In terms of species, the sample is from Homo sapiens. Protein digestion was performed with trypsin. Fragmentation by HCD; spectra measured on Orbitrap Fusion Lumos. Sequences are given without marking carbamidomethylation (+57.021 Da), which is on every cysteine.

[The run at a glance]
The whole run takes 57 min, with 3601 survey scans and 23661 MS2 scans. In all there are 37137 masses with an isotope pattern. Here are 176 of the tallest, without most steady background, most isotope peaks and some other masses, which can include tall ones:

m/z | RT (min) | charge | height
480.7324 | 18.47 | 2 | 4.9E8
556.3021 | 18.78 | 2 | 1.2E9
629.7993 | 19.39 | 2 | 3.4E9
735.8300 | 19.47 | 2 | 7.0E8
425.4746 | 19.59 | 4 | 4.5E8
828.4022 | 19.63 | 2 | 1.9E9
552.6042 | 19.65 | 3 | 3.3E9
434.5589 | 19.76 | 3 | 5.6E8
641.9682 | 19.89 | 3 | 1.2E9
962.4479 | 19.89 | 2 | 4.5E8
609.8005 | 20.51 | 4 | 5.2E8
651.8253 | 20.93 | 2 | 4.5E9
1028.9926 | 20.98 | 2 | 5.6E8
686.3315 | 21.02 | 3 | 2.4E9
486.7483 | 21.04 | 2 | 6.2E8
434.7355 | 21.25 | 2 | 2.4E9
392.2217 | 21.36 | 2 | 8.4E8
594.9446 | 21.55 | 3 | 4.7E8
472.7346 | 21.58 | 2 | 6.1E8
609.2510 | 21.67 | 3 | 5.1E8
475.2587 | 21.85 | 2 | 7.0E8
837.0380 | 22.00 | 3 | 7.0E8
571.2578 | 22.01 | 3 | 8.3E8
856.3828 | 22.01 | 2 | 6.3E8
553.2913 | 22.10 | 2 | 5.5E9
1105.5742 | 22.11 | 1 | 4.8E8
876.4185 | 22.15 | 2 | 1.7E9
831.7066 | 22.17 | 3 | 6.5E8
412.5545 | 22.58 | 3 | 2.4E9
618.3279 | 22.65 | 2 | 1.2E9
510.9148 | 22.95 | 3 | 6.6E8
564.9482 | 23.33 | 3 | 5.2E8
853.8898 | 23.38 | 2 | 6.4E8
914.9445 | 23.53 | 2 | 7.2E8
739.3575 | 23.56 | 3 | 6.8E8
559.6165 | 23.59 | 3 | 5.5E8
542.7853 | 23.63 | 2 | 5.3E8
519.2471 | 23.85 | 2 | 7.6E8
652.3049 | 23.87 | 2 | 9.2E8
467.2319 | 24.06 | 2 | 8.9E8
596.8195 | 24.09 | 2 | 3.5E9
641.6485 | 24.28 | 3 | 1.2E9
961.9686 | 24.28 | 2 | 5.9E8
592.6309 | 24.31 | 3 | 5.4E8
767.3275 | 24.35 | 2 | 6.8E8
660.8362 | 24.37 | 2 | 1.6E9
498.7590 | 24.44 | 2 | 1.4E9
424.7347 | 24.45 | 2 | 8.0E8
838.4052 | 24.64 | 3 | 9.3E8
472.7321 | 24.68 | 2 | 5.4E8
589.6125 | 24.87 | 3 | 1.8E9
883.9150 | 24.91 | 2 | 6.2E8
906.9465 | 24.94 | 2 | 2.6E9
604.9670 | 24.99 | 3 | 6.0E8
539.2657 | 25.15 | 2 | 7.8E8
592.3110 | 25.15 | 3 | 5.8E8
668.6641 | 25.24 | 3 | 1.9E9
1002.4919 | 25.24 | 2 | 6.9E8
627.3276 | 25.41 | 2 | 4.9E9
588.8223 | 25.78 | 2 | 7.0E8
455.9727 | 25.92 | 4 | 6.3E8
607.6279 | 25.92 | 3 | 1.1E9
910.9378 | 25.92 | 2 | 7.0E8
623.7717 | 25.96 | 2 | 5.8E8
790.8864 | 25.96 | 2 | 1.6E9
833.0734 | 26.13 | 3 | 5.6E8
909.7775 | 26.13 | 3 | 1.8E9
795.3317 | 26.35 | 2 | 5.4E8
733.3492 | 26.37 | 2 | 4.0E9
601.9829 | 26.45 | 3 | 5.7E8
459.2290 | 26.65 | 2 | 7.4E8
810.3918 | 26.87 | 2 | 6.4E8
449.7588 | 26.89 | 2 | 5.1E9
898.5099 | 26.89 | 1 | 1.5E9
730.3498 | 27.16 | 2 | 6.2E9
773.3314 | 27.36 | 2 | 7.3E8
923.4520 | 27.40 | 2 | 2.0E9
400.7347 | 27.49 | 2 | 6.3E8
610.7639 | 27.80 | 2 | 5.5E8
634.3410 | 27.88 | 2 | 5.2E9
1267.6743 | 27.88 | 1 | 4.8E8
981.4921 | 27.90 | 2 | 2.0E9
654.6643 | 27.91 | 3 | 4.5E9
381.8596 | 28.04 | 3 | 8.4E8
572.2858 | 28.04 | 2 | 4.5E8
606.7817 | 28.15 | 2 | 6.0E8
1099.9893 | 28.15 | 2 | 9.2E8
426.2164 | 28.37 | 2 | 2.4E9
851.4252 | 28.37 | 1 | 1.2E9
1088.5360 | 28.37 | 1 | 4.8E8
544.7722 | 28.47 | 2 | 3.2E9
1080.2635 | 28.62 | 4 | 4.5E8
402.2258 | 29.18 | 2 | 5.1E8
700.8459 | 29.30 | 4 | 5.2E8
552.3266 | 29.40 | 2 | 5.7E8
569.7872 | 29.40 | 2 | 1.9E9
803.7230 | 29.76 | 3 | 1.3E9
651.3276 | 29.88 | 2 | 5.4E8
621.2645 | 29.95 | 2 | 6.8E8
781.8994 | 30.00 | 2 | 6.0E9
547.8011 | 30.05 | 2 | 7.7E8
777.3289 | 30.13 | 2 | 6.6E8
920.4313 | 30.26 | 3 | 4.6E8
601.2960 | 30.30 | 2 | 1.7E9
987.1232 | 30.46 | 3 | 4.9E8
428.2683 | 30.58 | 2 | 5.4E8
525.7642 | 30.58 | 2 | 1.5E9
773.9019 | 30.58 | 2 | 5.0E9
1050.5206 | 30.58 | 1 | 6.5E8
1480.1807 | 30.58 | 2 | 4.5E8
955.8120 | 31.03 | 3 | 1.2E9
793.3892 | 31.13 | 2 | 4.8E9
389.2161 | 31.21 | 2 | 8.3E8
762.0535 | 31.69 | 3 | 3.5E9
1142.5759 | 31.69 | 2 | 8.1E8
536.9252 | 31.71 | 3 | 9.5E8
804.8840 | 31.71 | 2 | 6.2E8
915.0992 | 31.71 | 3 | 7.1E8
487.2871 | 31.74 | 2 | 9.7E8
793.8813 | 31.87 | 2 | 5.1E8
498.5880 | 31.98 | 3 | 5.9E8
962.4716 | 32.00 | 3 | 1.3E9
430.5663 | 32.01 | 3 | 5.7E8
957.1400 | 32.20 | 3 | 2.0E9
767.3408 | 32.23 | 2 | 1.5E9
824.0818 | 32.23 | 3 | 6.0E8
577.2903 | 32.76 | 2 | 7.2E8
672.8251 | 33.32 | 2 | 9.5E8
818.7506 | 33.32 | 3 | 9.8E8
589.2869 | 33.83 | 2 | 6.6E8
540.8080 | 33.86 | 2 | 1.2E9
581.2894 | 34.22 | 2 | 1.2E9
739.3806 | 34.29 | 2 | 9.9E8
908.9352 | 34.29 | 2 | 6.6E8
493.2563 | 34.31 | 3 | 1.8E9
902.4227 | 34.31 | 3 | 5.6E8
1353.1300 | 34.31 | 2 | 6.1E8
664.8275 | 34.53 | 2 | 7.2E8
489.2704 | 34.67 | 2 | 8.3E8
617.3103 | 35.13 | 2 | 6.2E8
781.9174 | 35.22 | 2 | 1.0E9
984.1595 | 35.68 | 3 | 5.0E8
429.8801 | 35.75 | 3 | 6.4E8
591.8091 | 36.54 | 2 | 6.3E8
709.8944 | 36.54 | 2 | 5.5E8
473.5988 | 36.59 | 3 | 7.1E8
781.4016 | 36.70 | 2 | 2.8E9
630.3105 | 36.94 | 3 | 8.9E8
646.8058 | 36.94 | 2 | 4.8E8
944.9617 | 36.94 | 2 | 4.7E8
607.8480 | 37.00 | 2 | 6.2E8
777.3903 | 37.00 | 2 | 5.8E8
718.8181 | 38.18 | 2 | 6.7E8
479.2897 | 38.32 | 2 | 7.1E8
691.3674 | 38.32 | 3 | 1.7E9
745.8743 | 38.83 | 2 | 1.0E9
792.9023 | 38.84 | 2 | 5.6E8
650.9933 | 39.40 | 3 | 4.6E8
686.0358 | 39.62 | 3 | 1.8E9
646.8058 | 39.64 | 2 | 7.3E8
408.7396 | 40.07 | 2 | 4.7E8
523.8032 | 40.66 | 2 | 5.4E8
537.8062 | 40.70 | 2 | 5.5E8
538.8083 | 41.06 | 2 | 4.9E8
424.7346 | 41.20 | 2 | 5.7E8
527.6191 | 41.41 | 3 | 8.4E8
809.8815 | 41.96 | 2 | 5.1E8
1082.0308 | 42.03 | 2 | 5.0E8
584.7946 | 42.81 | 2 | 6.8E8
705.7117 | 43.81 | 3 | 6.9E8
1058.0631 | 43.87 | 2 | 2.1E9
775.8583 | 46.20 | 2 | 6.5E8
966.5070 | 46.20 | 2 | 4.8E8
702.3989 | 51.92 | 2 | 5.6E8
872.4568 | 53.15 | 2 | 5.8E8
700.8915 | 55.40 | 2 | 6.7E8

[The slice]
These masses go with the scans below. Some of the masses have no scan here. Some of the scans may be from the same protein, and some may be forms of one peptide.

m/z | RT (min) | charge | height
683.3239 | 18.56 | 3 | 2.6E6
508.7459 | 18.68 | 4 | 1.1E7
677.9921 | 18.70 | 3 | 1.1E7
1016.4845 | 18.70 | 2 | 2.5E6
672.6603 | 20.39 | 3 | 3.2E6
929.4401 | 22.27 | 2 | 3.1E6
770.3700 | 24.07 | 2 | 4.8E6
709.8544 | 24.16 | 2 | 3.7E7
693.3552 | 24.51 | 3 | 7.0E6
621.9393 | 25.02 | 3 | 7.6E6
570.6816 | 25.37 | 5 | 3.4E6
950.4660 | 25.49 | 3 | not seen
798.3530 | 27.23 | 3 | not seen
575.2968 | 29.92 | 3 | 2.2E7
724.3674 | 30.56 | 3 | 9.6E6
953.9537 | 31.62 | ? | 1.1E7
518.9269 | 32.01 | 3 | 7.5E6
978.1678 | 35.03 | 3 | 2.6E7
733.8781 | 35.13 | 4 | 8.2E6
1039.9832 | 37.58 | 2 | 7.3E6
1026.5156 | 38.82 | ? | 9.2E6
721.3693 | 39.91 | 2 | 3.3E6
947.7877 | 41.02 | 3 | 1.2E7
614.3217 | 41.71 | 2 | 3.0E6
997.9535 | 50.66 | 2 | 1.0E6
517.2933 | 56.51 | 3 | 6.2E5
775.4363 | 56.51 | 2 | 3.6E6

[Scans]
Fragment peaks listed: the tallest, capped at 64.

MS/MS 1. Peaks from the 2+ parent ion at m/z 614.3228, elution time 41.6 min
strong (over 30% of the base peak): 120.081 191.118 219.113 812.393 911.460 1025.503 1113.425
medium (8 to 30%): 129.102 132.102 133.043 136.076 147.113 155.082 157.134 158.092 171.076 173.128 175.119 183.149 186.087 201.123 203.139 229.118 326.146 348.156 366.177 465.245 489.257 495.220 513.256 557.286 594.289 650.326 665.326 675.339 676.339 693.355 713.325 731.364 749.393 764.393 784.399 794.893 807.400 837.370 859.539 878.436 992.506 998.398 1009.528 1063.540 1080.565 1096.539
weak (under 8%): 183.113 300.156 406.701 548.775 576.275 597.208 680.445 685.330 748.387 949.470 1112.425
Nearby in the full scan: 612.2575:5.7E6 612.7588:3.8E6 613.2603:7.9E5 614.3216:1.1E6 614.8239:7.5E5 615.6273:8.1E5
Ions assigned: {"132.102": "y1 +I", "203.139": "y2 +A", "1009.528": "y9", "1080.565": "y10 +A", "219.113": "b2 +FA", "348.156": "b3 +E", "713.325": "b6 +VEH", "812.393": "b7 +V", "406.701": "b7++", "911.460": "b8 +V", "1025.503": "b9 +N", "513.256": "b9++", "1096.539": "b10 +A", "548.775": "b10++", "300.156": "y3-NH3", "764.393": "y7-NH3", "992.506": "y9-NH3", "1063.540": "y10-NH3", "191.118": "a2", "685.330": "a6", "784.399": "a7", "158.092": "NA-CO internal", "186.087": "NA internal", "201.123": "EV-CO internal", "229.118": "EV internal", "366.177": "VEH internal", "465.245": "VEHV internal", "495.220": "EVEH internal", "120.081": "imm(F)"}
Matches:
1) FAEVEHVVNAI - firm, 99%
Source protein: L-xylulose reductase (DCXR, Q7Z4W1)

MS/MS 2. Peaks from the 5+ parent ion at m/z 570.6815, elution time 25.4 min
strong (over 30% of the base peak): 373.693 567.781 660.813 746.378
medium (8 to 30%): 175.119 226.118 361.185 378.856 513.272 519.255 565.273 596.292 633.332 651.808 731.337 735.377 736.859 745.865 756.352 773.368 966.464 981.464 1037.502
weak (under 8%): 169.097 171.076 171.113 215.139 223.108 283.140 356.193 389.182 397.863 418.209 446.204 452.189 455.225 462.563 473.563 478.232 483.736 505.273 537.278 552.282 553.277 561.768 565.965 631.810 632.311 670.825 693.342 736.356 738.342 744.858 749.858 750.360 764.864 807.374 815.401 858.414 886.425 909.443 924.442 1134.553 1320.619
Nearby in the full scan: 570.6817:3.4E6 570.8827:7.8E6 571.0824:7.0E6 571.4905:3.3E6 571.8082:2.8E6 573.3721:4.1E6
Ions assigned: none made
Matches: not identified

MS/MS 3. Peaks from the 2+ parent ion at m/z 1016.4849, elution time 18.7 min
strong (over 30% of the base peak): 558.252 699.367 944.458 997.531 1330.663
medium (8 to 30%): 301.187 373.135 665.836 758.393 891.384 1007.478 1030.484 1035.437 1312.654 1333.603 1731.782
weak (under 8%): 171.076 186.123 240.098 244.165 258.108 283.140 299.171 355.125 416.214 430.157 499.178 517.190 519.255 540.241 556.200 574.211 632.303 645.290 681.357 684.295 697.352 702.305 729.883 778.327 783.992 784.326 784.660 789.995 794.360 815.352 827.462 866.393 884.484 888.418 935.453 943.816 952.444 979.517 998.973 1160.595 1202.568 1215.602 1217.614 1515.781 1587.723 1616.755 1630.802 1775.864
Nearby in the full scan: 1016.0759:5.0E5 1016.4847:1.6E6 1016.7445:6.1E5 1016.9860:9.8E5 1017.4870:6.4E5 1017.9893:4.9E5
Ions assigned: {"244.165": "y2 +PK", "301.187": "y3 +G", "416.214": "y4 +D", "699.367": "y7 +P(ox)GL", "827.462": "y8 +K", "884.484": "y9 +G", "997.531": "y10 +P(ox)", "1160.595": "y11 +Y", "1217.614": "y12 +G", "1330.663": "y13 +P(ox)", "665.836": "y13++", "729.883": "y14++ +K", "1515.781": "y15 +G", "758.393": "y15++", "1630.802": "y16 +D", "944.458": "y19++ +P(ox)GS", "258.108": "b3 +GSP(ox)", "517.190": "b6 +GSD", "574.211": "b7 +G", "702.305": "b8 +K", "815.352": "b9 +P(ox)", "1035.437": "b11 +GY", "1333.603": "b14 +P(ox)GK", "1616.755": "b17 +P(ox)GL", "1731.782": "b18 +D", "866.393": "b18++", "681.357": "y7-H2O", "979.517": "y10-H2O", "1312.654": "y13-H2O", "935.453": "y19-H2O++", "240.098": "b3-H2O", "499.178": "b6-H2O", "556.200": "b7-H2O", "684.295": "b8-H2O", "1007.478": "p-H2O++", "171.076": "P(ox)G internal", "186.123": "GK internal", "299.171": "GKP(ox) internal", "373.135": "P(ox)GSD internal", "430.157": "P(ox)GSDG internal", "558.252": "P(ox)GSDGK internal", "632.303": "P(ox)GYP(ox)GK internal"}
Matches:
1) GSP(ox)GSDGKP(ox)GYP(ox)GKP(ox)GLDGPK - fair, 75%
Source protein: Collagen alpha-1(X) chain (COL10A1, Q03692), if the peptide is right

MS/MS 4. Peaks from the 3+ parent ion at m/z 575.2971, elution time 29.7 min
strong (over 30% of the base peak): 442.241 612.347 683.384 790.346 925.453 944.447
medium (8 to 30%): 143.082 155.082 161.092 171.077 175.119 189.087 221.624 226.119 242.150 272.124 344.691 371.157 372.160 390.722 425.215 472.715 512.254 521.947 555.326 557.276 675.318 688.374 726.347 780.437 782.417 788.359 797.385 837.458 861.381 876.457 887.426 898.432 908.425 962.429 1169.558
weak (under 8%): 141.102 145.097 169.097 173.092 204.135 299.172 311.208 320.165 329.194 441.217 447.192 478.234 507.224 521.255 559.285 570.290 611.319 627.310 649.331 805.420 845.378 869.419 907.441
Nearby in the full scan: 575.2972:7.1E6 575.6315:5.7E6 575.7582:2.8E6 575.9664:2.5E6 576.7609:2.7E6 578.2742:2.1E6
Ions assigned: {"175.119": "y1 +R", "329.194": "y3 +GP", "442.241": "y4 +P(ox)", "221.624": "y4++", "555.326": "y5 +L", "612.347": "y6 +G", "683.384": "y7 +A", "780.437": "y8 +P", "390.722": "y8++", "837.458": "y9 +G", "171.077": "b2 +GP(ox)", "788.359": "b8", "887.426": "b9 +V", "944.447": "b10 +G", "521.255": "b11++ +P", "1169.558": "b13 +AG", "425.215": "y4-NH3", "869.419": "b9-H2O", "512.254": "b11-H2O++", "143.082": "a2", "141.102": "PA-CO internal", "155.082": "GP internal", "169.097": "PA internal", "226.119": "GPA internal", "242.150": "AGL internal", "272.124": "GDV internal", "559.285": "P(ox)YGPK internal"}
Matches:
1) GP(ox)YGPKGDVGPAGLP(ox)GPR - speculative, 35%
2) GPYGP(ox)KGDVGPAGLP(ox)GPR - speculative, 35%
Localization is not certain.
Source protein: Collagen alpha-1(X) chain (COL10A1, Q03692), if the peptide is right

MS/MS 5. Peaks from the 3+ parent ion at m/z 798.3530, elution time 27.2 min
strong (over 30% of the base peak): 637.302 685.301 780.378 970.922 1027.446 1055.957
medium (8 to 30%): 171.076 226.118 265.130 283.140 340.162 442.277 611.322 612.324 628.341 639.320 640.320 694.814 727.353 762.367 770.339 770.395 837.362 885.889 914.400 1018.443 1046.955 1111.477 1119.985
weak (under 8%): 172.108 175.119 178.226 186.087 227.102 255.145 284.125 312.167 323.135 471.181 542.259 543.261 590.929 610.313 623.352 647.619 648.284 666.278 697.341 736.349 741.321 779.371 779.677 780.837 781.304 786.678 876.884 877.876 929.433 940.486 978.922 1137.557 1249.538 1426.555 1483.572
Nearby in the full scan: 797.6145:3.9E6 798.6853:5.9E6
Ions assigned: {"175.119": "y1 +R", "442.277": "y4 +IGP", "628.341": "y6 +GE", "929.433": "y9 +GED", "637.302": "y12++ +GMR", "694.814": "y13++ +D", "780.837": "y15++ +GD", "837.362": "y16++ +P(ox)", "885.889": "y17++ +P", "914.400": "y18++ +G", "970.922": "y19++ +P(ox)", "1027.446": "y20++ +P(ox)", "1055.957": "y21++ +G", "1119.985": "y22++ +Q", "283.140": "b3 +GPQ", "340.162": "b4 +G", "312.167": "y3-NH3", "876.884": "y17-H2O++", "1018.443": "y20-H2O++", "1046.955": "y21-H2O++", "1111.477": "y22-NH3++", "265.130": "b3-H2O", "323.135": "b4-NH3", "255.145": "a3", "171.076": "GP(ox) internal", "186.087": "QG internal", "226.118": "PQ internal", "227.102": "P(ox)P(ox) internal", "284.125": "GP(ox)P(ox) internal"}
Matches:
1) GPQGP(ox)P(ox)GPP(ox)GDDGMRGEDGEIGPR - good, 90%
Source protein: Collagen alpha-1(XI) chain (COL11A1, P12107)

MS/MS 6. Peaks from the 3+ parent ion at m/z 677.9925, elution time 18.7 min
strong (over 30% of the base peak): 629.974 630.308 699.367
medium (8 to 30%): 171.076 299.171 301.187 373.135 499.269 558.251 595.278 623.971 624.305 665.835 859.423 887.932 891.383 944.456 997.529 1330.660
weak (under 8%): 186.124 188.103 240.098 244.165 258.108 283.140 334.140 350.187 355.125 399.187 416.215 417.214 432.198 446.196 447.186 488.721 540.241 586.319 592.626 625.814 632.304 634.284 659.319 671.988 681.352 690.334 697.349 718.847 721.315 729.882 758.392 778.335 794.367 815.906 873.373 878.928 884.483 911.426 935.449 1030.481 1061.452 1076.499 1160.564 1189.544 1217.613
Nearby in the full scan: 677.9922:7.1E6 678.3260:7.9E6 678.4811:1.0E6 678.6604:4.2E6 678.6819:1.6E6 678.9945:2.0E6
Ions assigned: {"244.165": "y2 +PK", "301.187": "y3 +G", "416.215": "y4 +D", "586.319": "y6 +GL", "699.367": "y7 +P(ox)", "350.187": "y7++", "884.483": "y9 +GK", "997.529": "y10 +P(ox)", "499.269": "y10++", "1217.613": "y12 +GY", "1330.660": "y13 +P(ox)", "665.835": "y13++", "729.882": "y14++ +K", "758.392": "y15++ +G", "815.906": "y16++ +D", "859.423": "y17++ +S", "887.932": "y18++ +G", "944.456": "y19++ +P(ox)", "629.974": "y19+++", "258.108": "b3 +GSP(ox)", "399.187": "y4-NH3", "681.352": "y7-H2O", "878.928": "y18-H2O++", "935.449": "y19-H2O++", "240.098": "b3-H2O", "671.988": "p-H2O+++", "299.171": "GKP(ox) internal", "334.140": "P(ox)GY internal", "373.135": "P(ox)GSD internal", "447.186": "P(ox)GYP(ox) internal", "558.251": "P(ox)GSDGK internal", "632.304": "P(ox)GYP(ox)GK internal", "630.308": "y19+++ 13C"}
Matches:
1) GSP(ox)GSDGKP(ox)GYP(ox)GKP(ox)GLDGPK - good, 90%
Source protein: Collagen alpha-1(X) chain (COL10A1, Q03692)

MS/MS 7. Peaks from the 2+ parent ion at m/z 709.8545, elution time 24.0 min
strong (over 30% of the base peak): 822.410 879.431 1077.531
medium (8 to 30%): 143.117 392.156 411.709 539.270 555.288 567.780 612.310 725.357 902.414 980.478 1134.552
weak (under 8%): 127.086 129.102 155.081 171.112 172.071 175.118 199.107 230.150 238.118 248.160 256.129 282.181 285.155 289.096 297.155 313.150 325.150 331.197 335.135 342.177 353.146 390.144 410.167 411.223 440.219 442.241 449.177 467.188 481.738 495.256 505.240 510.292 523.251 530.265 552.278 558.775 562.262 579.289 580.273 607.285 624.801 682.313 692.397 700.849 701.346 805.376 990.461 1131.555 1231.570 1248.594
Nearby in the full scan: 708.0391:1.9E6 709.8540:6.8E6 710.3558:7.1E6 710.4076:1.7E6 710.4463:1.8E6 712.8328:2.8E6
Ions assigned: {"175.118": "y1 +R", "442.241": "y4 +P(ox)GP", "555.288": "y5 +P(ox)", "612.310": "y6 +G", "725.357": "y7 +P(ox)", "822.410": "y8 +P", "411.709": "y8++", "879.431": "y9 +G", "440.219": "y9++", "980.478": "y10 +T", "1077.531": "y11 +P", "539.270": "y11++", "1134.552": "y12 +G", "567.780": "y12++", "1248.594": "y13 +N", "624.801": "y13++", "171.112": "b2 +GL", "285.155": "b3 +N", "342.177": "b4 +G", "805.376": "y8-NH3", "481.738": "y10-H2O++", "530.265": "y11-H2O++", "558.775": "y12-H2O++", "1231.570": "y13-NH3", "325.150": "b4-NH3", "523.251": "b6-NH3", "579.289": "b7-H2O", "580.273": "b7-NH3", "143.117": "a2", "700.849": "p-H2O++", "701.346": "p-NH3++", "127.086": "GP-CO internal", "155.081": "GP internal", "172.071": "NG internal", "199.107": "PT internal", "238.118": "GPT-H2O internal", "256.129": "GPT internal", "313.150": "GPTG internal"}
Matches:
1) GLNGPTGPP(ox)GP(ox)P(ox)GPR - fair, 65%
2) GLNGPTGPP(ox)GP(ox)PGP(ox)R - speculative, 5%
Localization is not certain.
Source protein: Collagen alpha-1(X) chain (COL10A1, Q03692), if the peptide is right

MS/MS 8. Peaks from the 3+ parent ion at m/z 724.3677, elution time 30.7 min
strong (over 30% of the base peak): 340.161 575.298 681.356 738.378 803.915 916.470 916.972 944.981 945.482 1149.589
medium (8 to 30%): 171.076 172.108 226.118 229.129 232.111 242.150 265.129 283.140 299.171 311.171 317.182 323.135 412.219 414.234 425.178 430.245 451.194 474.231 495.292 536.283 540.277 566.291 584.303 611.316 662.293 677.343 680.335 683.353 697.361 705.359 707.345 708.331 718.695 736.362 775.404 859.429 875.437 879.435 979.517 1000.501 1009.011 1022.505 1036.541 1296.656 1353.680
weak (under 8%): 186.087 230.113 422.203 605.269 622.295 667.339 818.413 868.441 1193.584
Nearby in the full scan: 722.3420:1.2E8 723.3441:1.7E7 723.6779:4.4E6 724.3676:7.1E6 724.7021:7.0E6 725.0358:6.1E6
Ions assigned: {"317.182": "y3 +P(ox)GK", "414.234": "y4 +P", "584.303": "y6 +P(ox)G", "681.356": "y7 +P", "738.378": "y8 +G", "979.517": "y10 +P(ox)K", "1036.541": "y11 +G", "1149.589": "y12 +P(ox)", "575.298": "y12++", "1296.656": "y13 +F", "1353.680": "y14 +G", "677.343": "y14++", "775.404": "y16++ +PV", "803.915": "y17++ +G", "916.470": "y19++ +PQ", "944.981": "y20++ +G", "1009.011": "y21++ +Q", "705.359": "y22+++ +P", "283.140": "b3 +GPQ", "340.161": "b4 +G", "622.295": "b7 +PQG", "818.413": "b9 +PV", "875.437": "b10 +G", "1022.505": "b11 +F", "879.435": "b19++", "299.171": "y3-H2O", "859.429": "y18-NH3++", "1000.501": "y21-NH3++", "265.129": "b3-H2O", "323.135": "b4-NH3", "605.269": "b7-NH3", "718.695": "p-NH3+++", "171.076": "P(ox)G internal", "186.087": "QG internal", "226.118": "PQ internal", "242.150": "P(ox)K internal", "311.171": "GPVG internal", "412.219": "P(ox)GP(ox)K internal", "536.283": "PQGPVG internal", "566.291": "P(ox)GP(ox)KGP internal", "916.972": "y19++ 13C", "945.482": "y20++ 13C"}
Matches:
1) GPQGPQGPVGFP(ox)GP(ox)KGPP(ox)GPP(ox)GK - fair, 75%
Source protein: Collagen alpha-1(XI) chain (COL11A1, P12107), if the peptide is right

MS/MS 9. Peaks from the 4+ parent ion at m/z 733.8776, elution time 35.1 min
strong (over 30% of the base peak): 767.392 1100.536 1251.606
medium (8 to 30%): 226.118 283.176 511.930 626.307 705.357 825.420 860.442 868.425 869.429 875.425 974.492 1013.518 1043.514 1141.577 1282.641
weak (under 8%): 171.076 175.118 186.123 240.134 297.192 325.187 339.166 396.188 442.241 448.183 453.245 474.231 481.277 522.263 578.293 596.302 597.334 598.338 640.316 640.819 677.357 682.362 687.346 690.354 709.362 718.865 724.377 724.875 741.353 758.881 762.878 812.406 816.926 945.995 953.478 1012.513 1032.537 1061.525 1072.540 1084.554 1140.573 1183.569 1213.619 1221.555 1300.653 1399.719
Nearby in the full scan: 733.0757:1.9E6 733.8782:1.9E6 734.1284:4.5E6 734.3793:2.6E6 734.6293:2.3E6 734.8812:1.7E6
Ions assigned: {"175.118": "y1 +R", "442.241": "y4 +P(ox)GP", "825.420": "y9", "953.478": "y10 +Q", "1251.606": "y13 +P(ox)GQ", "626.307": "y13++", "690.354": "y14++ +K", "718.865": "y15++ +G", "767.392": "y16++ +P", "511.930": "y16+++", "816.926": "y17++ +V", "860.442": "y18++ +S", "705.357": "b8", "875.425": "b10 +P(ox)G", "1043.514": "b12 +PA", "1100.536": "b13 +G", "1213.619": "b14 +I", "1300.653": "b15 +S", "1399.719": "b16 +V", "758.881": "y16-NH3++", "687.346": "b8-H2O", "1282.641": "b15-H2O", "240.134": "a3", "677.357": "a8", "1072.540": "a13", "171.076": "P(ox)G internal", "186.123": "GK internal", "226.118": "GPA internal", "283.176": "PGK internal", "339.166": "P(ox)GPA internal", "396.188": "P(ox)GPAG internal", "453.245": "PGKP(ox)G internal"}
Matches:
1) GPP(ox)GPP(ox)GIP(ox)GPAGISVPGKP(ox)GQQGPTGAP(ox)GPR - speculative, 20%
2) GP(ox)PGPP(ox)GIP(ox)GPAGISVPGKP(ox)GQQGPTGAP(ox)GPR - speculative, 10%
3) GP(ox)P(ox)GPPGIP(ox)GPAGISVPGKP(ox)GQQGPTGAP(ox)GPR - speculative, 10%
Localization is not certain.
Source protein: Collagen alpha-1(X) chain (COL10A1, Q03692), if the peptide is right

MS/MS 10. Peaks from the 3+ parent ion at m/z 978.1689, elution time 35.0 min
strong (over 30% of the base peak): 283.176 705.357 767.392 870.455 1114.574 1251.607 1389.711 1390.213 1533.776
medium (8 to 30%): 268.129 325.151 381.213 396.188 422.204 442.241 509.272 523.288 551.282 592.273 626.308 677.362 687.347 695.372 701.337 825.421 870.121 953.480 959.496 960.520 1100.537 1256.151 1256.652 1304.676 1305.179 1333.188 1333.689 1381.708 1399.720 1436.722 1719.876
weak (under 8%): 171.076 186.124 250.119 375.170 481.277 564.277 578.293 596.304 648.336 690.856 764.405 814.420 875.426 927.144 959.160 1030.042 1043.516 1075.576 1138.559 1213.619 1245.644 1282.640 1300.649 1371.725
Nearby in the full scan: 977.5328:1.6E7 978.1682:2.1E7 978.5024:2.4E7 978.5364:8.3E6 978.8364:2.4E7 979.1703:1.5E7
Ions assigned: {"442.241": "y4", "825.421": "y9", "953.480": "y10 +Q", "1138.559": "y12 +GQ", "1251.607": "y13 +P(ox)", "626.308": "y13++", "1436.722": "y15 +GK", "1533.776": "y16 +P", "767.392": "y16++", "1719.876": "y18 +SV", "1114.574": "y24++", "1256.151": "y27++ +P(ox)GI", "1304.676": "y28++ +P", "1333.188": "y29++ +G", "1389.711": "y30++ +P(ox)", "959.160": "y31+++ +P", "268.129": "b3 +GPP(ox)", "325.151": "b4 +G", "422.204": "b5 +P", "592.273": "b7 +P(ox)G", "705.357": "b8 +I", "875.426": "b10 +P(ox)G", "1043.516": "b12 +PA", "1100.537": "b13 +G", "1213.619": "b14 +I", "1300.649": "b15 +S", "1399.720": "b16 +V", "250.119": "b3-H2O", "687.347": "b8-H2O", "1282.640": "b15-H2O", "1381.708": "b16-H2O", "564.277": "a7", "677.362": "a8", "1371.725": "a16", "171.076": "P(ox)G internal", "186.124": "GK internal", "283.176": "PGK internal", "381.213": "PP(ox)GI internal", "396.188": "P(ox)GPAG internal", "509.272": "P(ox)GPAGI internal", "551.282": "P(ox)GPP(ox)GI internal", "959.496": "y31+++ 13C", "1256.652": "y27++ 13C", "1305.179": "y28++ 13C", "1333.689": "y29++ 13C", "1390.213": "y30++ 13C"}
Matches:
1) GPP(ox)GPP(ox)GIP(ox)GPAGISVPGKP(ox)GQQGPTGAP(ox)GPR - fair, 70%
Source protein: Collagen alpha-1(X) chain (COL10A1, Q03692), if the peptide is right

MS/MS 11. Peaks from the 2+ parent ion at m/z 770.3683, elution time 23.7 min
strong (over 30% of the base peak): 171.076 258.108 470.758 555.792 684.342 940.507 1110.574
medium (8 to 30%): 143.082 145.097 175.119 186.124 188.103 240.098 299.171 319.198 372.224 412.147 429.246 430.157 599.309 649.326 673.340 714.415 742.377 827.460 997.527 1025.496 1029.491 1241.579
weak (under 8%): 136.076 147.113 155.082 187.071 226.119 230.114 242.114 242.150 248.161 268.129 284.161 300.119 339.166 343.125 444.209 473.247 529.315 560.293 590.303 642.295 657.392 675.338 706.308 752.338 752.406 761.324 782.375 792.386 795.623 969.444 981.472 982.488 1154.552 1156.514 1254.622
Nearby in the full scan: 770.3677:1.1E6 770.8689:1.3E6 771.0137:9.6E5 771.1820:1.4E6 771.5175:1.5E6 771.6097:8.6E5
Ions assigned: {"147.113": "y1 +K", "248.161": "y2 +T", "319.198": "y3 +A", "657.392": "y7", "714.415": "y8 +G", "827.460": "y9 +P(ox)", "940.507": "y10 +P(ox)", "470.758": "y10++", "997.527": "y11 +G", "1110.574": "y12 +P(ox)", "555.792": "y12++", "599.309": "y13++ +S", "1254.622": "y14 +G", "684.342": "y15++ +P(ox)", "343.125": "b4", "430.157": "b5 +S", "590.303": "y13-H2O++", "675.338": "y15-H2O++", "412.147": "b5-H2O", "258.108": "a3", "143.082": "P(ox)G-CO internal", "155.082": "GP internal", "171.076": "P(ox)G internal", "226.119": "GPA internal", "242.150": "AGI internal", "268.129": "P(ox)GP internal", "339.166": "P(ox)GPA internal"}
Matches:
1) GDP(ox)GSP(ox)GP(ox)P(ox)GPAGIATK - good, 90%
Source protein: Collagen alpha-1(X) chain (COL10A1, Q03692)

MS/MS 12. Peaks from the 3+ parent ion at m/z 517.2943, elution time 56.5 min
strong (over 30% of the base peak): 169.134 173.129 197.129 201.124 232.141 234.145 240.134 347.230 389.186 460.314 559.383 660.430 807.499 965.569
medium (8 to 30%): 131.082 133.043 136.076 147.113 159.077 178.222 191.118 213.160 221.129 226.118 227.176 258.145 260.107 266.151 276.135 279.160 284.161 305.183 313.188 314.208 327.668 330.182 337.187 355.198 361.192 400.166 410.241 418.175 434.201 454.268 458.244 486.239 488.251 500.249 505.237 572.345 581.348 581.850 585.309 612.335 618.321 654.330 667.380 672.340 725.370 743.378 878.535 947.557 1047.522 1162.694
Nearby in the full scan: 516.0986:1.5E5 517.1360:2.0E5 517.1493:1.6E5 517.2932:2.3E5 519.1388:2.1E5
Ions assigned: {"147.113": "y1 +K", "234.145": "y2 +S", "347.230": "y3 +L", "460.314": "y4 +I", "559.383": "y5 +V", "660.430": "y6 +T", "807.499": "y7 +F", "878.535": "y8 +A", "965.569": "y9 +S", "581.348": "y11++ +PV", "201.124": "b2 +VT", "258.145": "b3 +G", "389.186": "b4 +M", "486.239": "b5 +P", "585.309": "b6 +V", "672.340": "b7 +S", "743.378": "b8 +A", "947.557": "y9-H2O", "572.345": "y11-H2O++", "240.134": "b3-H2O", "654.330": "b7-H2O", "725.370": "b8-H2O", "173.129": "a2", "361.192": "a4", "458.244": "a5", "131.082": "TG-CO internal", "159.077": "TG internal", "169.134": "PV-CO internal", "197.129": "PV internal", "213.160": "VI internal", "227.176": "IL internal", "266.151": "PVS-H2O internal", "284.161": "PVS internal", "314.208": "TVI internal", "355.198": "PVSA internal", "581.850": "y11++ 13C"}
Matches:
1) VTGMPVSAFTVILSK - firm, 99%
Source protein: Collagen alpha-1(X) chain (COL10A1, Q03692)

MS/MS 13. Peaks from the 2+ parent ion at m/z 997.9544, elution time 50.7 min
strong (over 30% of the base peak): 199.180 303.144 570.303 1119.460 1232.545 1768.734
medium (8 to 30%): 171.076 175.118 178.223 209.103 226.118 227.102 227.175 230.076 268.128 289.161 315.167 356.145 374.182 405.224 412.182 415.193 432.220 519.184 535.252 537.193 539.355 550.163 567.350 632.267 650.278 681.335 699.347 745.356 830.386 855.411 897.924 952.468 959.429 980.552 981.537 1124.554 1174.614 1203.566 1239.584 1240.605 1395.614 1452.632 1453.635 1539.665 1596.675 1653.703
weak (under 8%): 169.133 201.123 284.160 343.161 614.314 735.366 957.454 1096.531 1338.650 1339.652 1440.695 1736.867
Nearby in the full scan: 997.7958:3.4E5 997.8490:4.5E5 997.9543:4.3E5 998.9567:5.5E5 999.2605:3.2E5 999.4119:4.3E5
Ions assigned: {"303.144": "y2 +HF", "374.182": "y3 +A", "570.303": "y5 +PV", "699.347": "y6 +E", "830.386": "y7 +M", "959.429": "y8 +E", "1119.460": "y9 +C", "1232.545": "y10 +L", "1395.614": "y11 +Y", "1452.632": "y12 +G", "1539.665": "y13 +S", "1596.675": "y14 +G", "1653.703": "y15 +G", "1768.734": "y16 +D", "227.175": "b2 +II", "681.335": "y6-H2O", "745.356": "b8-H2O", "199.180": "a2", "209.103": "AH internal", "227.102": "EP internal", "230.076": "DGG internal", "343.161": "IDGG internal", "405.224": "PVAH internal", "550.163": "CEME internal", "1453.635": "y12 13C"}
Matches:
1) IIDGGSGYLCEMEPVAHF - firm, 99%
Source protein: Cartilage acidic protein 1 (CRTAC1, Q9NQ79)

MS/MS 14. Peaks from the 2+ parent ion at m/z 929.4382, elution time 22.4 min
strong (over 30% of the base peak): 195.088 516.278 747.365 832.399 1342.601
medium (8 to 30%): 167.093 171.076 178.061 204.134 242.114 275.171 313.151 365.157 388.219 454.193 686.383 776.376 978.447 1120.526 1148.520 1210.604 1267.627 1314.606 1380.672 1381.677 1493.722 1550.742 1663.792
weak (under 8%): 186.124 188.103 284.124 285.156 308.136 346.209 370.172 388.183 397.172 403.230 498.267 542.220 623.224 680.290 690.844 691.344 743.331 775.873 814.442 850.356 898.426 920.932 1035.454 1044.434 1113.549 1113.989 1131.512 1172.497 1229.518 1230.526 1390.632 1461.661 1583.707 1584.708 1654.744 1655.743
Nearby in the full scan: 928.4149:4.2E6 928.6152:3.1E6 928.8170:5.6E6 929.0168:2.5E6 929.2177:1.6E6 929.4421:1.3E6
Ions assigned: {"204.134": "y2 +GK", "275.171": "y3 +A", "346.209": "y4 +A", "403.230": "y5 +G", "516.278": "y6 +P(ox)", "686.383": "y8 +GL", "814.442": "y9 +Q", "1113.549": "y12 +P(ox)GE", "1210.604": "y13 +P", "1267.627": "y14 +G", "1380.672": "y15 +P(ox)", "690.844": "y15++", "1493.722": "y16 +P(ox)", "747.365": "y16++", "1550.742": "y17 +G", "775.873": "y17++", "1663.792": "y18 +P(ox)", "832.399": "y18++", "195.088": "b2 +GH", "308.136": "b3 +P(ox)", "365.157": "b4 +G", "1044.434": "b11", "1172.497": "b12 +Q", "1229.518": "b13 +G", "1342.601": "b14 +L", "1583.707": "b17 +P(ox)GA", "1654.744": "b18 +A", "186.124": "y2-H2O", "167.093": "a2", "1314.606": "a14", "920.932": "p-NH3++", "171.076": "P(ox)G internal", "242.114": "P(ox)GA internal", "284.124": "P(ox)GP(ox) internal", "313.151": "P(ox)GAA internal", "370.172": "P(ox)GAAG internal", "397.172": "P(ox)GP(ox)P(ox) internal", "454.193": "P(ox)GP(ox)P(ox)G internal", "691.344": "y15++ 13C", "776.376": "y17++ 13C", "1230.526": "b13 13C", "1381.677": "y15 13C", "1584.708": "b17 13C", "1655.743": "b18 13C"}
Matches:
1) GHP(ox)GP(ox)P(ox)GPP(ox)GEQGLP(ox)GAAGK - fair, 75%
Source protein: Collagen alpha-1(XI) chain (COL11A1, P12107), if the peptide is right

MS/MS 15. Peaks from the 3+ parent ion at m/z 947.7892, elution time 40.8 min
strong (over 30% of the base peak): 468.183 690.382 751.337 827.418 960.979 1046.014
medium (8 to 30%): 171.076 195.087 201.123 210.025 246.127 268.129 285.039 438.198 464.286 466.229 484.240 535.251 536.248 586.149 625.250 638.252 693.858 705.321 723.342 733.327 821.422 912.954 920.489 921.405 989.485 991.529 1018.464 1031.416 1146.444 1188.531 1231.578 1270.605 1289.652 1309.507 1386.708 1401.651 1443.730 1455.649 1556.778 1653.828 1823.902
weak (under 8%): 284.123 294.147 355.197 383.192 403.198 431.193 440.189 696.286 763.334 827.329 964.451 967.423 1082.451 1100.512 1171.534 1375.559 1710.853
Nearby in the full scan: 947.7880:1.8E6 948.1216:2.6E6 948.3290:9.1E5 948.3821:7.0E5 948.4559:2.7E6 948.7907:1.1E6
Ions assigned: {"464.286": "y4", "690.382": "y6 +PE", "821.422": "y7 +M", "920.489": "y8 +V", "991.529": "y9 +A", "1289.652": "y12 +P(ox)GQ", "1386.708": "y13 +P", "693.858": "y13++", "1443.730": "y14 +G", "1556.778": "y15 +P(ox)", "1653.828": "y16 +P", "827.418": "y16++", "1710.853": "y17 +G", "1823.902": "y18 +P(ox)", "960.979": "y19++ +P", "989.485": "y20++ +G", "1046.014": "y21++ +P(ox)", "195.087": "b2 +GH", "468.183": "b5 +SGE", "638.252": "b7 +P(ox)G", "751.337": "b8 +L", "921.405": "b10 +P(ox)G", "1018.464": "b11 +P", "1188.531": "b13 +P(ox)G", "1455.649": "b16 +PP(ox)G", "733.327": "b8-H2O", "440.189": "a5", "723.342": "a8", "171.076": "P(ox)G internal", "268.129": "P(ox)GP internal", "284.123": "PEG internal", "431.193": "PEGF internal", "438.198": "P(ox)GPP(ox)G internal", "535.251": "P(ox)GPP(ox)GP internal"}
Matches:
1) GHSGEP(ox)GLP(ox)GPP(ox)GPP(ox)GPP(ox)GQAVMPEGFIK - fair, 70%
Source protein: Collagen alpha-1(X) chain (COL10A1, Q03692), if the peptide is right

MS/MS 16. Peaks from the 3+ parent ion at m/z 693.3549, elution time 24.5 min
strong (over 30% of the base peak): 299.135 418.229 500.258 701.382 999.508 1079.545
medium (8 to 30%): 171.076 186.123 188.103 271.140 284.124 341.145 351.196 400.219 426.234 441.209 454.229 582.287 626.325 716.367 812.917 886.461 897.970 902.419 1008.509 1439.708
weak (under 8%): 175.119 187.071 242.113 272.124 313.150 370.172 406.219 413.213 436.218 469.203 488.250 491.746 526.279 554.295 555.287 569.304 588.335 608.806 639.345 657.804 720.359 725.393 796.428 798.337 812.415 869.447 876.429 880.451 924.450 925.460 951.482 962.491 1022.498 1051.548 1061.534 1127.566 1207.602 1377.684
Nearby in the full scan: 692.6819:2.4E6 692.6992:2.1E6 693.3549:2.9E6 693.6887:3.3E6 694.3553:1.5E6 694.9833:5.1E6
Ions assigned: {"418.229": "y4", "588.335": "y6 +GI", "701.382": "y7 +P(ox)", "351.196": "y7++", "886.461": "y9 +GQ", "999.508": "y10 +P(ox)", "500.258": "y10++", "1127.566": "y12 +GA", "1439.708": "y16", "720.359": "y16++", "812.917": "y18++ +GK", "897.970": "y20++ +GI", "962.491": "y21++ +E", "284.124": "b3 +GPE", "341.145": "b4 +G", "454.229": "b5 +I", "639.345": "b7 +GK", "880.451": "b10 +P(ox)GA", "951.482": "b11 +A", "1008.509": "b12 +G", "1079.545": "b13 +A", "1377.684": "b16 +P(ox)GQ", "400.219": "y4-H2O", "812.415": "y8-NH3", "406.219": "y8-H2O++", "491.746": "y10-NH3++", "555.287": "y12-H2O++", "626.325": "y14-H2O++", "436.218": "b5-H2O", "1061.534": "b13-H2O", "313.150": "a4", "426.234": "a5", "1051.548": "a13", "171.076": "P(ox)G internal", "186.123": "GK internal", "187.071": "EG internal", "242.113": "QP(ox) internal", "271.140": "AAGA internal", "272.124": "P(ox)GT internal", "299.135": "P(ox)GQ internal", "370.172": "AP(ox)GQ internal", "441.209": "P(ox)GAAGA internal", "469.203": "P(ox)GQP(ox)G internal", "582.287": "P(ox)GQP(ox)GI internal"}
Matches:
1) GPEGIGKP(ox)GAAGAP(ox)GQP(ox)GIP(ox)GTK - fair, 70%
Source protein: Collagen alpha-1(X) chain (COL10A1, Q03692), if the peptide is right

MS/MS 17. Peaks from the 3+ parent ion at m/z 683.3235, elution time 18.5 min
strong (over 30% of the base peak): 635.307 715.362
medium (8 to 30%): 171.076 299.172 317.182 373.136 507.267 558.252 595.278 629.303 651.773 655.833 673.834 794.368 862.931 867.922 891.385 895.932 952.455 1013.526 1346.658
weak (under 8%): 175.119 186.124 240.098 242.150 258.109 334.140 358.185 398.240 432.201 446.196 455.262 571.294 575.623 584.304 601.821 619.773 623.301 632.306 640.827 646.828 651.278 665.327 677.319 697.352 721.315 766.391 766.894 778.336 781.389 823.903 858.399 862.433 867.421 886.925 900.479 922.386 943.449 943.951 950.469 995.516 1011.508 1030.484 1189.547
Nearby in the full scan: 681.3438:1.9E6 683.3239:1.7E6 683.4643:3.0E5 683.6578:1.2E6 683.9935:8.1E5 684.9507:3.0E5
Relative to scan 6, this peptide measures about 15.99 Da heavier. The peaks in common include scan 6's b3. Moved by the same mass, divided by the ion's charge: scan 6's y3 to 317.182, y7 to 715.362, y7++ to 358.185, y9 to 900.479, y10 to 1013.526.
Ions assigned: {"317.182": "y3 +GP(ox)K", "715.362": "y7", "358.185": "y7++", "900.479": "y9 +GK", "1013.526": "y10 +P(ox)", "507.267": "y10++", "1346.658": "y13 +P(ox)GY", "673.834": "y13++", "766.391": "y15++ +GK", "823.903": "y16++ +D", "867.421": "y17++ +S", "895.932": "y18++ +G", "952.455": "y19++ +P(ox)", "635.307": "y19+++", "258.109": "b3 +GSP(ox)", "242.150": "y2-H2O", "299.172": "y3-H2O", "584.304": "y6-H2O", "697.352": "y7-H2O", "995.516": "y10-H2O", "886.925": "y18-H2O++", "943.449": "y19-H2O++", "240.098": "b3-H2O", "677.319": "p-H2O+++", "334.140": "P(ox)GY internal", "373.136": "P(ox)GSD internal", "558.252": "P(ox)GSDGK internal", "632.306": "P(ox)GYP(ox)GK internal", "766.894": "y15++ 13C", "867.922": "y17++ 13C", "943.951": "y19-H2O++ 13C"}
Matches:
1) GSP(ox)GSDGKP(ox)GYP(ox)GKP(ox)GLDGP(ox)K - fair, 75%
Source protein: Collagen alpha-1(X) chain (COL10A1, Q03692), if the peptide is right

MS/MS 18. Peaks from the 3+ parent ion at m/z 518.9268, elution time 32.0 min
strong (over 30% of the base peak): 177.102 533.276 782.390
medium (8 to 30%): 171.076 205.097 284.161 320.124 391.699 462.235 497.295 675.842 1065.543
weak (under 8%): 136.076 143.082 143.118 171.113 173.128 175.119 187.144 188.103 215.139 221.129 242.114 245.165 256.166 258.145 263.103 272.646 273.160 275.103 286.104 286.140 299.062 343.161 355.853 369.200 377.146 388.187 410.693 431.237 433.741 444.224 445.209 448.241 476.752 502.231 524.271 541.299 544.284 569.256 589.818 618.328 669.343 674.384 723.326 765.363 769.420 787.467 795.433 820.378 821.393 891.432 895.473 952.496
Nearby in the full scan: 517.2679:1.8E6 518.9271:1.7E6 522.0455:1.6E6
Ions assigned: {"175.119": "y1 +R", "369.200": "y3 +GH", "497.295": "y4 +K", "669.343": "y6 +GD", "782.390": "y7 +P(ox)", "391.699": "y7++", "895.473": "y8 +L", "448.241": "y8++", "952.496": "y9 +G", "476.752": "y9++", "1065.543": "y10 +P(ox)", "533.276": "y10++", "589.818": "y11++ +L", "618.328": "y12++ +G", "675.842": "y13++ +D", "205.097": "b2 +GF", "320.124": "b3 +D", "377.146": "b4 +G", "765.363": "y7-NH3", "524.271": "y10-H2O++", "177.102": "a2", "143.082": "P(ox)G-CO internal", "143.118": "GL-CO internal", "171.076": "P(ox)G internal", "171.113": "GL internal", "263.103": "FD internal", "284.161": "GLP(ox) internal", "286.104": "P(ox)GD internal", "286.140": "DGL internal", "569.256": "P(ox)GLP(ox)GD internal"}
Matches:
1) GFDGLP(ox)GLP(ox)GDKGHR - good, 90%
Source protein: Collagen alpha-1(XI) chain (COL11A1, P12107)

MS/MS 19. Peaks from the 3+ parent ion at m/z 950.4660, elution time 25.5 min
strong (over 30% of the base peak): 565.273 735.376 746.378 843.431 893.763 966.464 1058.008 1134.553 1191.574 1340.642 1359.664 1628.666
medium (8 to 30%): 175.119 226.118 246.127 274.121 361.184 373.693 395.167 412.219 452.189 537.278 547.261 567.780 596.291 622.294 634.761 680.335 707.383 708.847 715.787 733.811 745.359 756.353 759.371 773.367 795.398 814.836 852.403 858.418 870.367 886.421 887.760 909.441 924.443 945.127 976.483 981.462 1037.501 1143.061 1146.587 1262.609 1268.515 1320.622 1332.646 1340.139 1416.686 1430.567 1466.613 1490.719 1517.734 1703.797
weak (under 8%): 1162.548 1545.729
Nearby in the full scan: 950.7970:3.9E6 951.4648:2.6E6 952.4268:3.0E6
Ions assigned: {"175.119": "y1 +R", "361.184": "y3 +GE", "1134.553": "y11", "567.780": "y11++", "1191.574": "y12 +G", "596.291": "y12++", "1262.609": "y13 +A", "1359.664": "y14 +P", "680.335": "y14++", "1416.686": "y15 +G", "708.847": "y15++", "1517.734": "y16 +T", "759.371": "y16++", "1703.797": "y18 +GE", "852.403": "y18++", "1058.008": "y22++", "1143.061": "y24++ +GL", "1340.139": "y28++", "893.763": "y28+++", "565.273": "b6", "622.294": "b7 +G", "735.376": "b8 +L", "1146.587": "b12", "1332.646": "b14 +GE", "1490.719": "b16 +TG", "858.418": "b19++ +PAG", "547.261": "b6-H2O", "537.278": "a6", "707.383": "a8", "226.118": "GPA internal", "395.167": "P(ox)GSH internal", "412.219": "P(ox)GP(ox)K internal", "452.189": "P(ox)GSHG internal", "1340.642": "y28++ 13C"}
Matches:
1) GIP(ox)GSHGLP(ox)GP(ox)KGETGPAGP(ox)AGYP(ox)GAKGER - speculative, 35%
Source protein: Collagen alpha-1(X) chain (COL10A1, Q03692), if the peptide is right

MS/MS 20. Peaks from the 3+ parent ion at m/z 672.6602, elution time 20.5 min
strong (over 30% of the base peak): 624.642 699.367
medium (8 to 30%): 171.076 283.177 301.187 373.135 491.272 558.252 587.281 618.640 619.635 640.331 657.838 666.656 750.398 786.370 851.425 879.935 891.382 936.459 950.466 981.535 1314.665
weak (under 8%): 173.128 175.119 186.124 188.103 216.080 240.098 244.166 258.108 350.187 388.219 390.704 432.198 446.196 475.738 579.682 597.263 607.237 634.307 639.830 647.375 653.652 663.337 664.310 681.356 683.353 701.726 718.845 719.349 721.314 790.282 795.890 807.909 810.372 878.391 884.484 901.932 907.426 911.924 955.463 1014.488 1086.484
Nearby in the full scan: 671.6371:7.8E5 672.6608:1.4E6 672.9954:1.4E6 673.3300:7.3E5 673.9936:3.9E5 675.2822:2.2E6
Against scan 6, the neutral mass is about 16.00 Da lighter. Shared peaks include scan 6's b3, y2, y3, y7, y7++ and y9. Shifted by that mass, divided by the ion's charge: that scan's y10 to 981.535, y10++ to 491.272, y13 to 1314.665, y13++ to 657.838, y15++ to 750.398.
Ions assigned: {"244.166": "y2 +PK", "301.187": "y3 +G", "699.367": "y7", "350.187": "y7++", "884.484": "y9 +GK", "981.535": "y10 +P", "491.272": "y10++", "1314.665": "y13 +P(ox)GY", "657.838": "y13++", "750.398": "y15++ +GK", "807.909": "y16++ +D", "851.425": "y17++ +S", "879.935": "y18++ +G", "936.459": "y19++ +P(ox)", "624.642": "y19+++", "653.652": "y20+++ +S", "258.108": "b3 +GSP(ox)", "283.177": "y3-H2O", "681.356": "y7-H2O", "240.098": "b3-H2O", "878.391": "b19-NH3++", "666.656": "p-H2O+++", "373.135": "P(ox)GSD internal", "558.252": "P(ox)GSDGK internal"}
Matches:
1) GSP(ox)GSDGKP(ox)GYPGKP(ox)GLDGPK - fair, 75%
Source protein: Collagen alpha-1(X) chain (COL10A1, Q03692), if the peptide is right

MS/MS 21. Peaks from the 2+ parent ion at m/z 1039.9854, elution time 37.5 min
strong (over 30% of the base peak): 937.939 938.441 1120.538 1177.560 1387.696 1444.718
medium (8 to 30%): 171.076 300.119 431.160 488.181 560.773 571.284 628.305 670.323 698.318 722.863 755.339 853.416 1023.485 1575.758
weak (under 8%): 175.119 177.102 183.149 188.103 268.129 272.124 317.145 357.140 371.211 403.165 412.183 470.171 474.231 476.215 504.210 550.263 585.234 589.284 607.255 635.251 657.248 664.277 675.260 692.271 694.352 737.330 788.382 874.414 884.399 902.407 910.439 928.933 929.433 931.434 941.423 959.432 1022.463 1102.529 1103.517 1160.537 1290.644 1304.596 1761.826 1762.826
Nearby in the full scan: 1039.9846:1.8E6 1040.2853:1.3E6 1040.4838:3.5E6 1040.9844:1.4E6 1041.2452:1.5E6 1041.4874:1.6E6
Ions assigned: {"175.119": "y1 +R", "474.231": "y4 +P(ox)GE", "571.284": "y5 +P", "628.305": "y6 +G", "853.416": "y8 +PQ", "910.439": "y9 +G", "1023.485": "y10 +P(ox)", "1120.538": "y11 +P", "560.773": "y11++", "1177.560": "y12 +G", "589.284": "y12++", "1290.644": "y13 +I", "1387.696": "y14 +P", "694.352": "y14++", "1444.718": "y15 +G", "722.863": "y15++", "1575.758": "y16 +M", "788.382": "y16++", "1761.826": "y18 +GE", "937.939": "y19++ +P(ox)", "504.210": "b5", "635.251": "b6 +M", "692.271": "b7 +G", "902.407": "b9 +PI", "959.432": "b10 +G", "1102.529": "y11-H2O", "1103.517": "y11-NH3", "1160.537": "y12-NH3", "928.933": "y19-H2O++", "929.433": "y19-NH3++", "884.399": "b9-H2O", "941.423": "b10-H2O", "177.102": "a2", "476.215": "a5", "607.255": "a6", "664.277": "a7", "874.414": "a9", "931.434": "a10", "171.076": "P(ox)G internal", "268.129": "GPP(ox) internal", "300.119": "P(ox)GE internal", "431.160": "P(ox)GEM internal", "488.181": "P(ox)GEMG internal", "550.263": "PP(ox)GPQG internal", "585.234": "P(ox)GEMGP internal", "938.441": "y19++ 13C", "1762.826": "y18 13C"}
Matches:
1) GFP(ox)GEMGPIGPP(ox)GPQGPP(ox)GER - fair, 75%
Source protein: Collagen alpha-1(X) chain (COL10A1, Q03692), if the peptide is right

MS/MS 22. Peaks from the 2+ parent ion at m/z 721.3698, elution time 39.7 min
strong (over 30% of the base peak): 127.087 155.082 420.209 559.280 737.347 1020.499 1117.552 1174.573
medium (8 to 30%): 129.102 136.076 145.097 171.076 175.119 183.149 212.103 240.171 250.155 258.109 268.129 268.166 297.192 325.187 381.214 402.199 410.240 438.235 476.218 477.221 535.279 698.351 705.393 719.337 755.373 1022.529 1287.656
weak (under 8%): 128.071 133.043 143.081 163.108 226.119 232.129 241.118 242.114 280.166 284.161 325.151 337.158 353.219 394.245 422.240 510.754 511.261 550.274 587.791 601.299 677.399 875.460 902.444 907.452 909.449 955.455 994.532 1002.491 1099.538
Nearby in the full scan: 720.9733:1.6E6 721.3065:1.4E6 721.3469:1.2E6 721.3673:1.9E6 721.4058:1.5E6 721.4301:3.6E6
Ions assigned: none made
Matches: no reliable match

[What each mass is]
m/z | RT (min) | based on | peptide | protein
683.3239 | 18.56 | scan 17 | GSP(ox)GSDGKP(ox)GYP(ox)GKP(ox)GLDGP(ox)K (uncertain) | COL10A1, if the peptide is right
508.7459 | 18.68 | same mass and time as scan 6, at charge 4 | GSP(ox)GSDGKP(ox)GYP(ox)GKP(ox)GLDGPK | COL10A1
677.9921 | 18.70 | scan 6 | GSP(ox)GSDGKP(ox)GYP(ox)GKP(ox)GLDGPK | COL10A1
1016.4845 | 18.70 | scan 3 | GSP(ox)GSDGKP(ox)GYP(ox)GKP(ox)GLDGPK (uncertain) | COL10A1, if the peptide is right
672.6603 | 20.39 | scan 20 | GSP(ox)GSDGKP(ox)GYPGKP(ox)GLDGPK (uncertain) | COL10A1, if the peptide is right
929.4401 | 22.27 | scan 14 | GHP(ox)GP(ox)P(ox)GPP(ox)GEQGLP(ox)GAAGK (uncertain) | COL11A1, if the peptide is right
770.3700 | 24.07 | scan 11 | GDP(ox)GSP(ox)GP(ox)P(ox)GPAGIATK | COL10A1
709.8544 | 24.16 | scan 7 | GLNGPTGPP(ox)GP(ox)P(ox)GPR (uncertain) | COL10A1, if the peptide is right
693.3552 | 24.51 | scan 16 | GPEGIGKP(ox)GAAGAP(ox)GQP(ox)GIP(ox)GTK (uncertain) | COL10A1, if the peptide is right
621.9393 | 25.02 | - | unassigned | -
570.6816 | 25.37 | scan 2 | unassigned | -
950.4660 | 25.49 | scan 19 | GIP(ox)GSHGLP(ox)GP(ox)KGETGPAGP(ox)AGYP(ox)GAKGER (only a guess) | COL10A1, if the peptide is right
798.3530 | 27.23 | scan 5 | GPQGP(ox)P(ox)GPP(ox)GDDGMRGEDGEIGPR | COL11A1
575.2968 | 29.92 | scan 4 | GP(ox)YGPKGDVGPAGLP(ox)GPR (only a guess) | COL10A1, if the peptide is right
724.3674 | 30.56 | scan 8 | GPQGPQGPVGFP(ox)GP(ox)KGPP(ox)GPP(ox)GK (uncertain) | COL11A1, if the peptide is right
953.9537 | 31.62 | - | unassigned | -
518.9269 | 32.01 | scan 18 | GFDGLP(ox)GLP(ox)GDKGHR | COL11A1
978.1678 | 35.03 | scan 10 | GPP(ox)GPP(ox)GIP(ox)GPAGISVPGKP(ox)GQQGPTGAP(ox)GPR (uncertain) | COL10A1, if the peptide is right
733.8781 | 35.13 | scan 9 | GPP(ox)GPP(ox)GIP(ox)GPAGISVPGKP(ox)GQQGPTGAP(ox)GPR (only a guess) | COL10A1, if the peptide is right
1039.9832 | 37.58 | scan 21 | GFP(ox)GEMGPIGPP(ox)GPQGPP(ox)GER (uncertain) | COL10A1, if the peptide is right
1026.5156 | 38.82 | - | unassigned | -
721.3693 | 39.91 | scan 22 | unassigned | -
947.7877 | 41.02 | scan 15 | GHSGEP(ox)GLP(ox)GPP(ox)GPP(ox)GPP(ox)GQAVMPEGFIK (uncertain) | COL10A1, if the peptide is right
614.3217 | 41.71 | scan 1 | FAEVEHVVNAI | DCXR
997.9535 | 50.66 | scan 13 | IIDGGSGYLCEMEPVAHF | CRTAC1
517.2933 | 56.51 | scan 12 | VTGMPVSAFTVILSK | COL10A1
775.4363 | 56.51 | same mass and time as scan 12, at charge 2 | VTGMPVSAFTVILSK | COL10A1

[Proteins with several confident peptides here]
- Scans 5 and 18: 2 peptides of Collagen alpha-1(XI) chain (COL11A1, P12107). These scans cover residues 601-615 and 619-642 of its 1806 residues. Scans 8 and 14 may belong here too.
- Scans 6, 11 and 12: 3 peptides of Collagen alpha-1(X) chain (COL10A1, Q03692). These scans cover residues 380-400, 467-483 and 546-560 of its 680 residues. Scans 3, 4, 7, 9, 10, 15, 16, 17, 19, 20 and 21 may belong here too.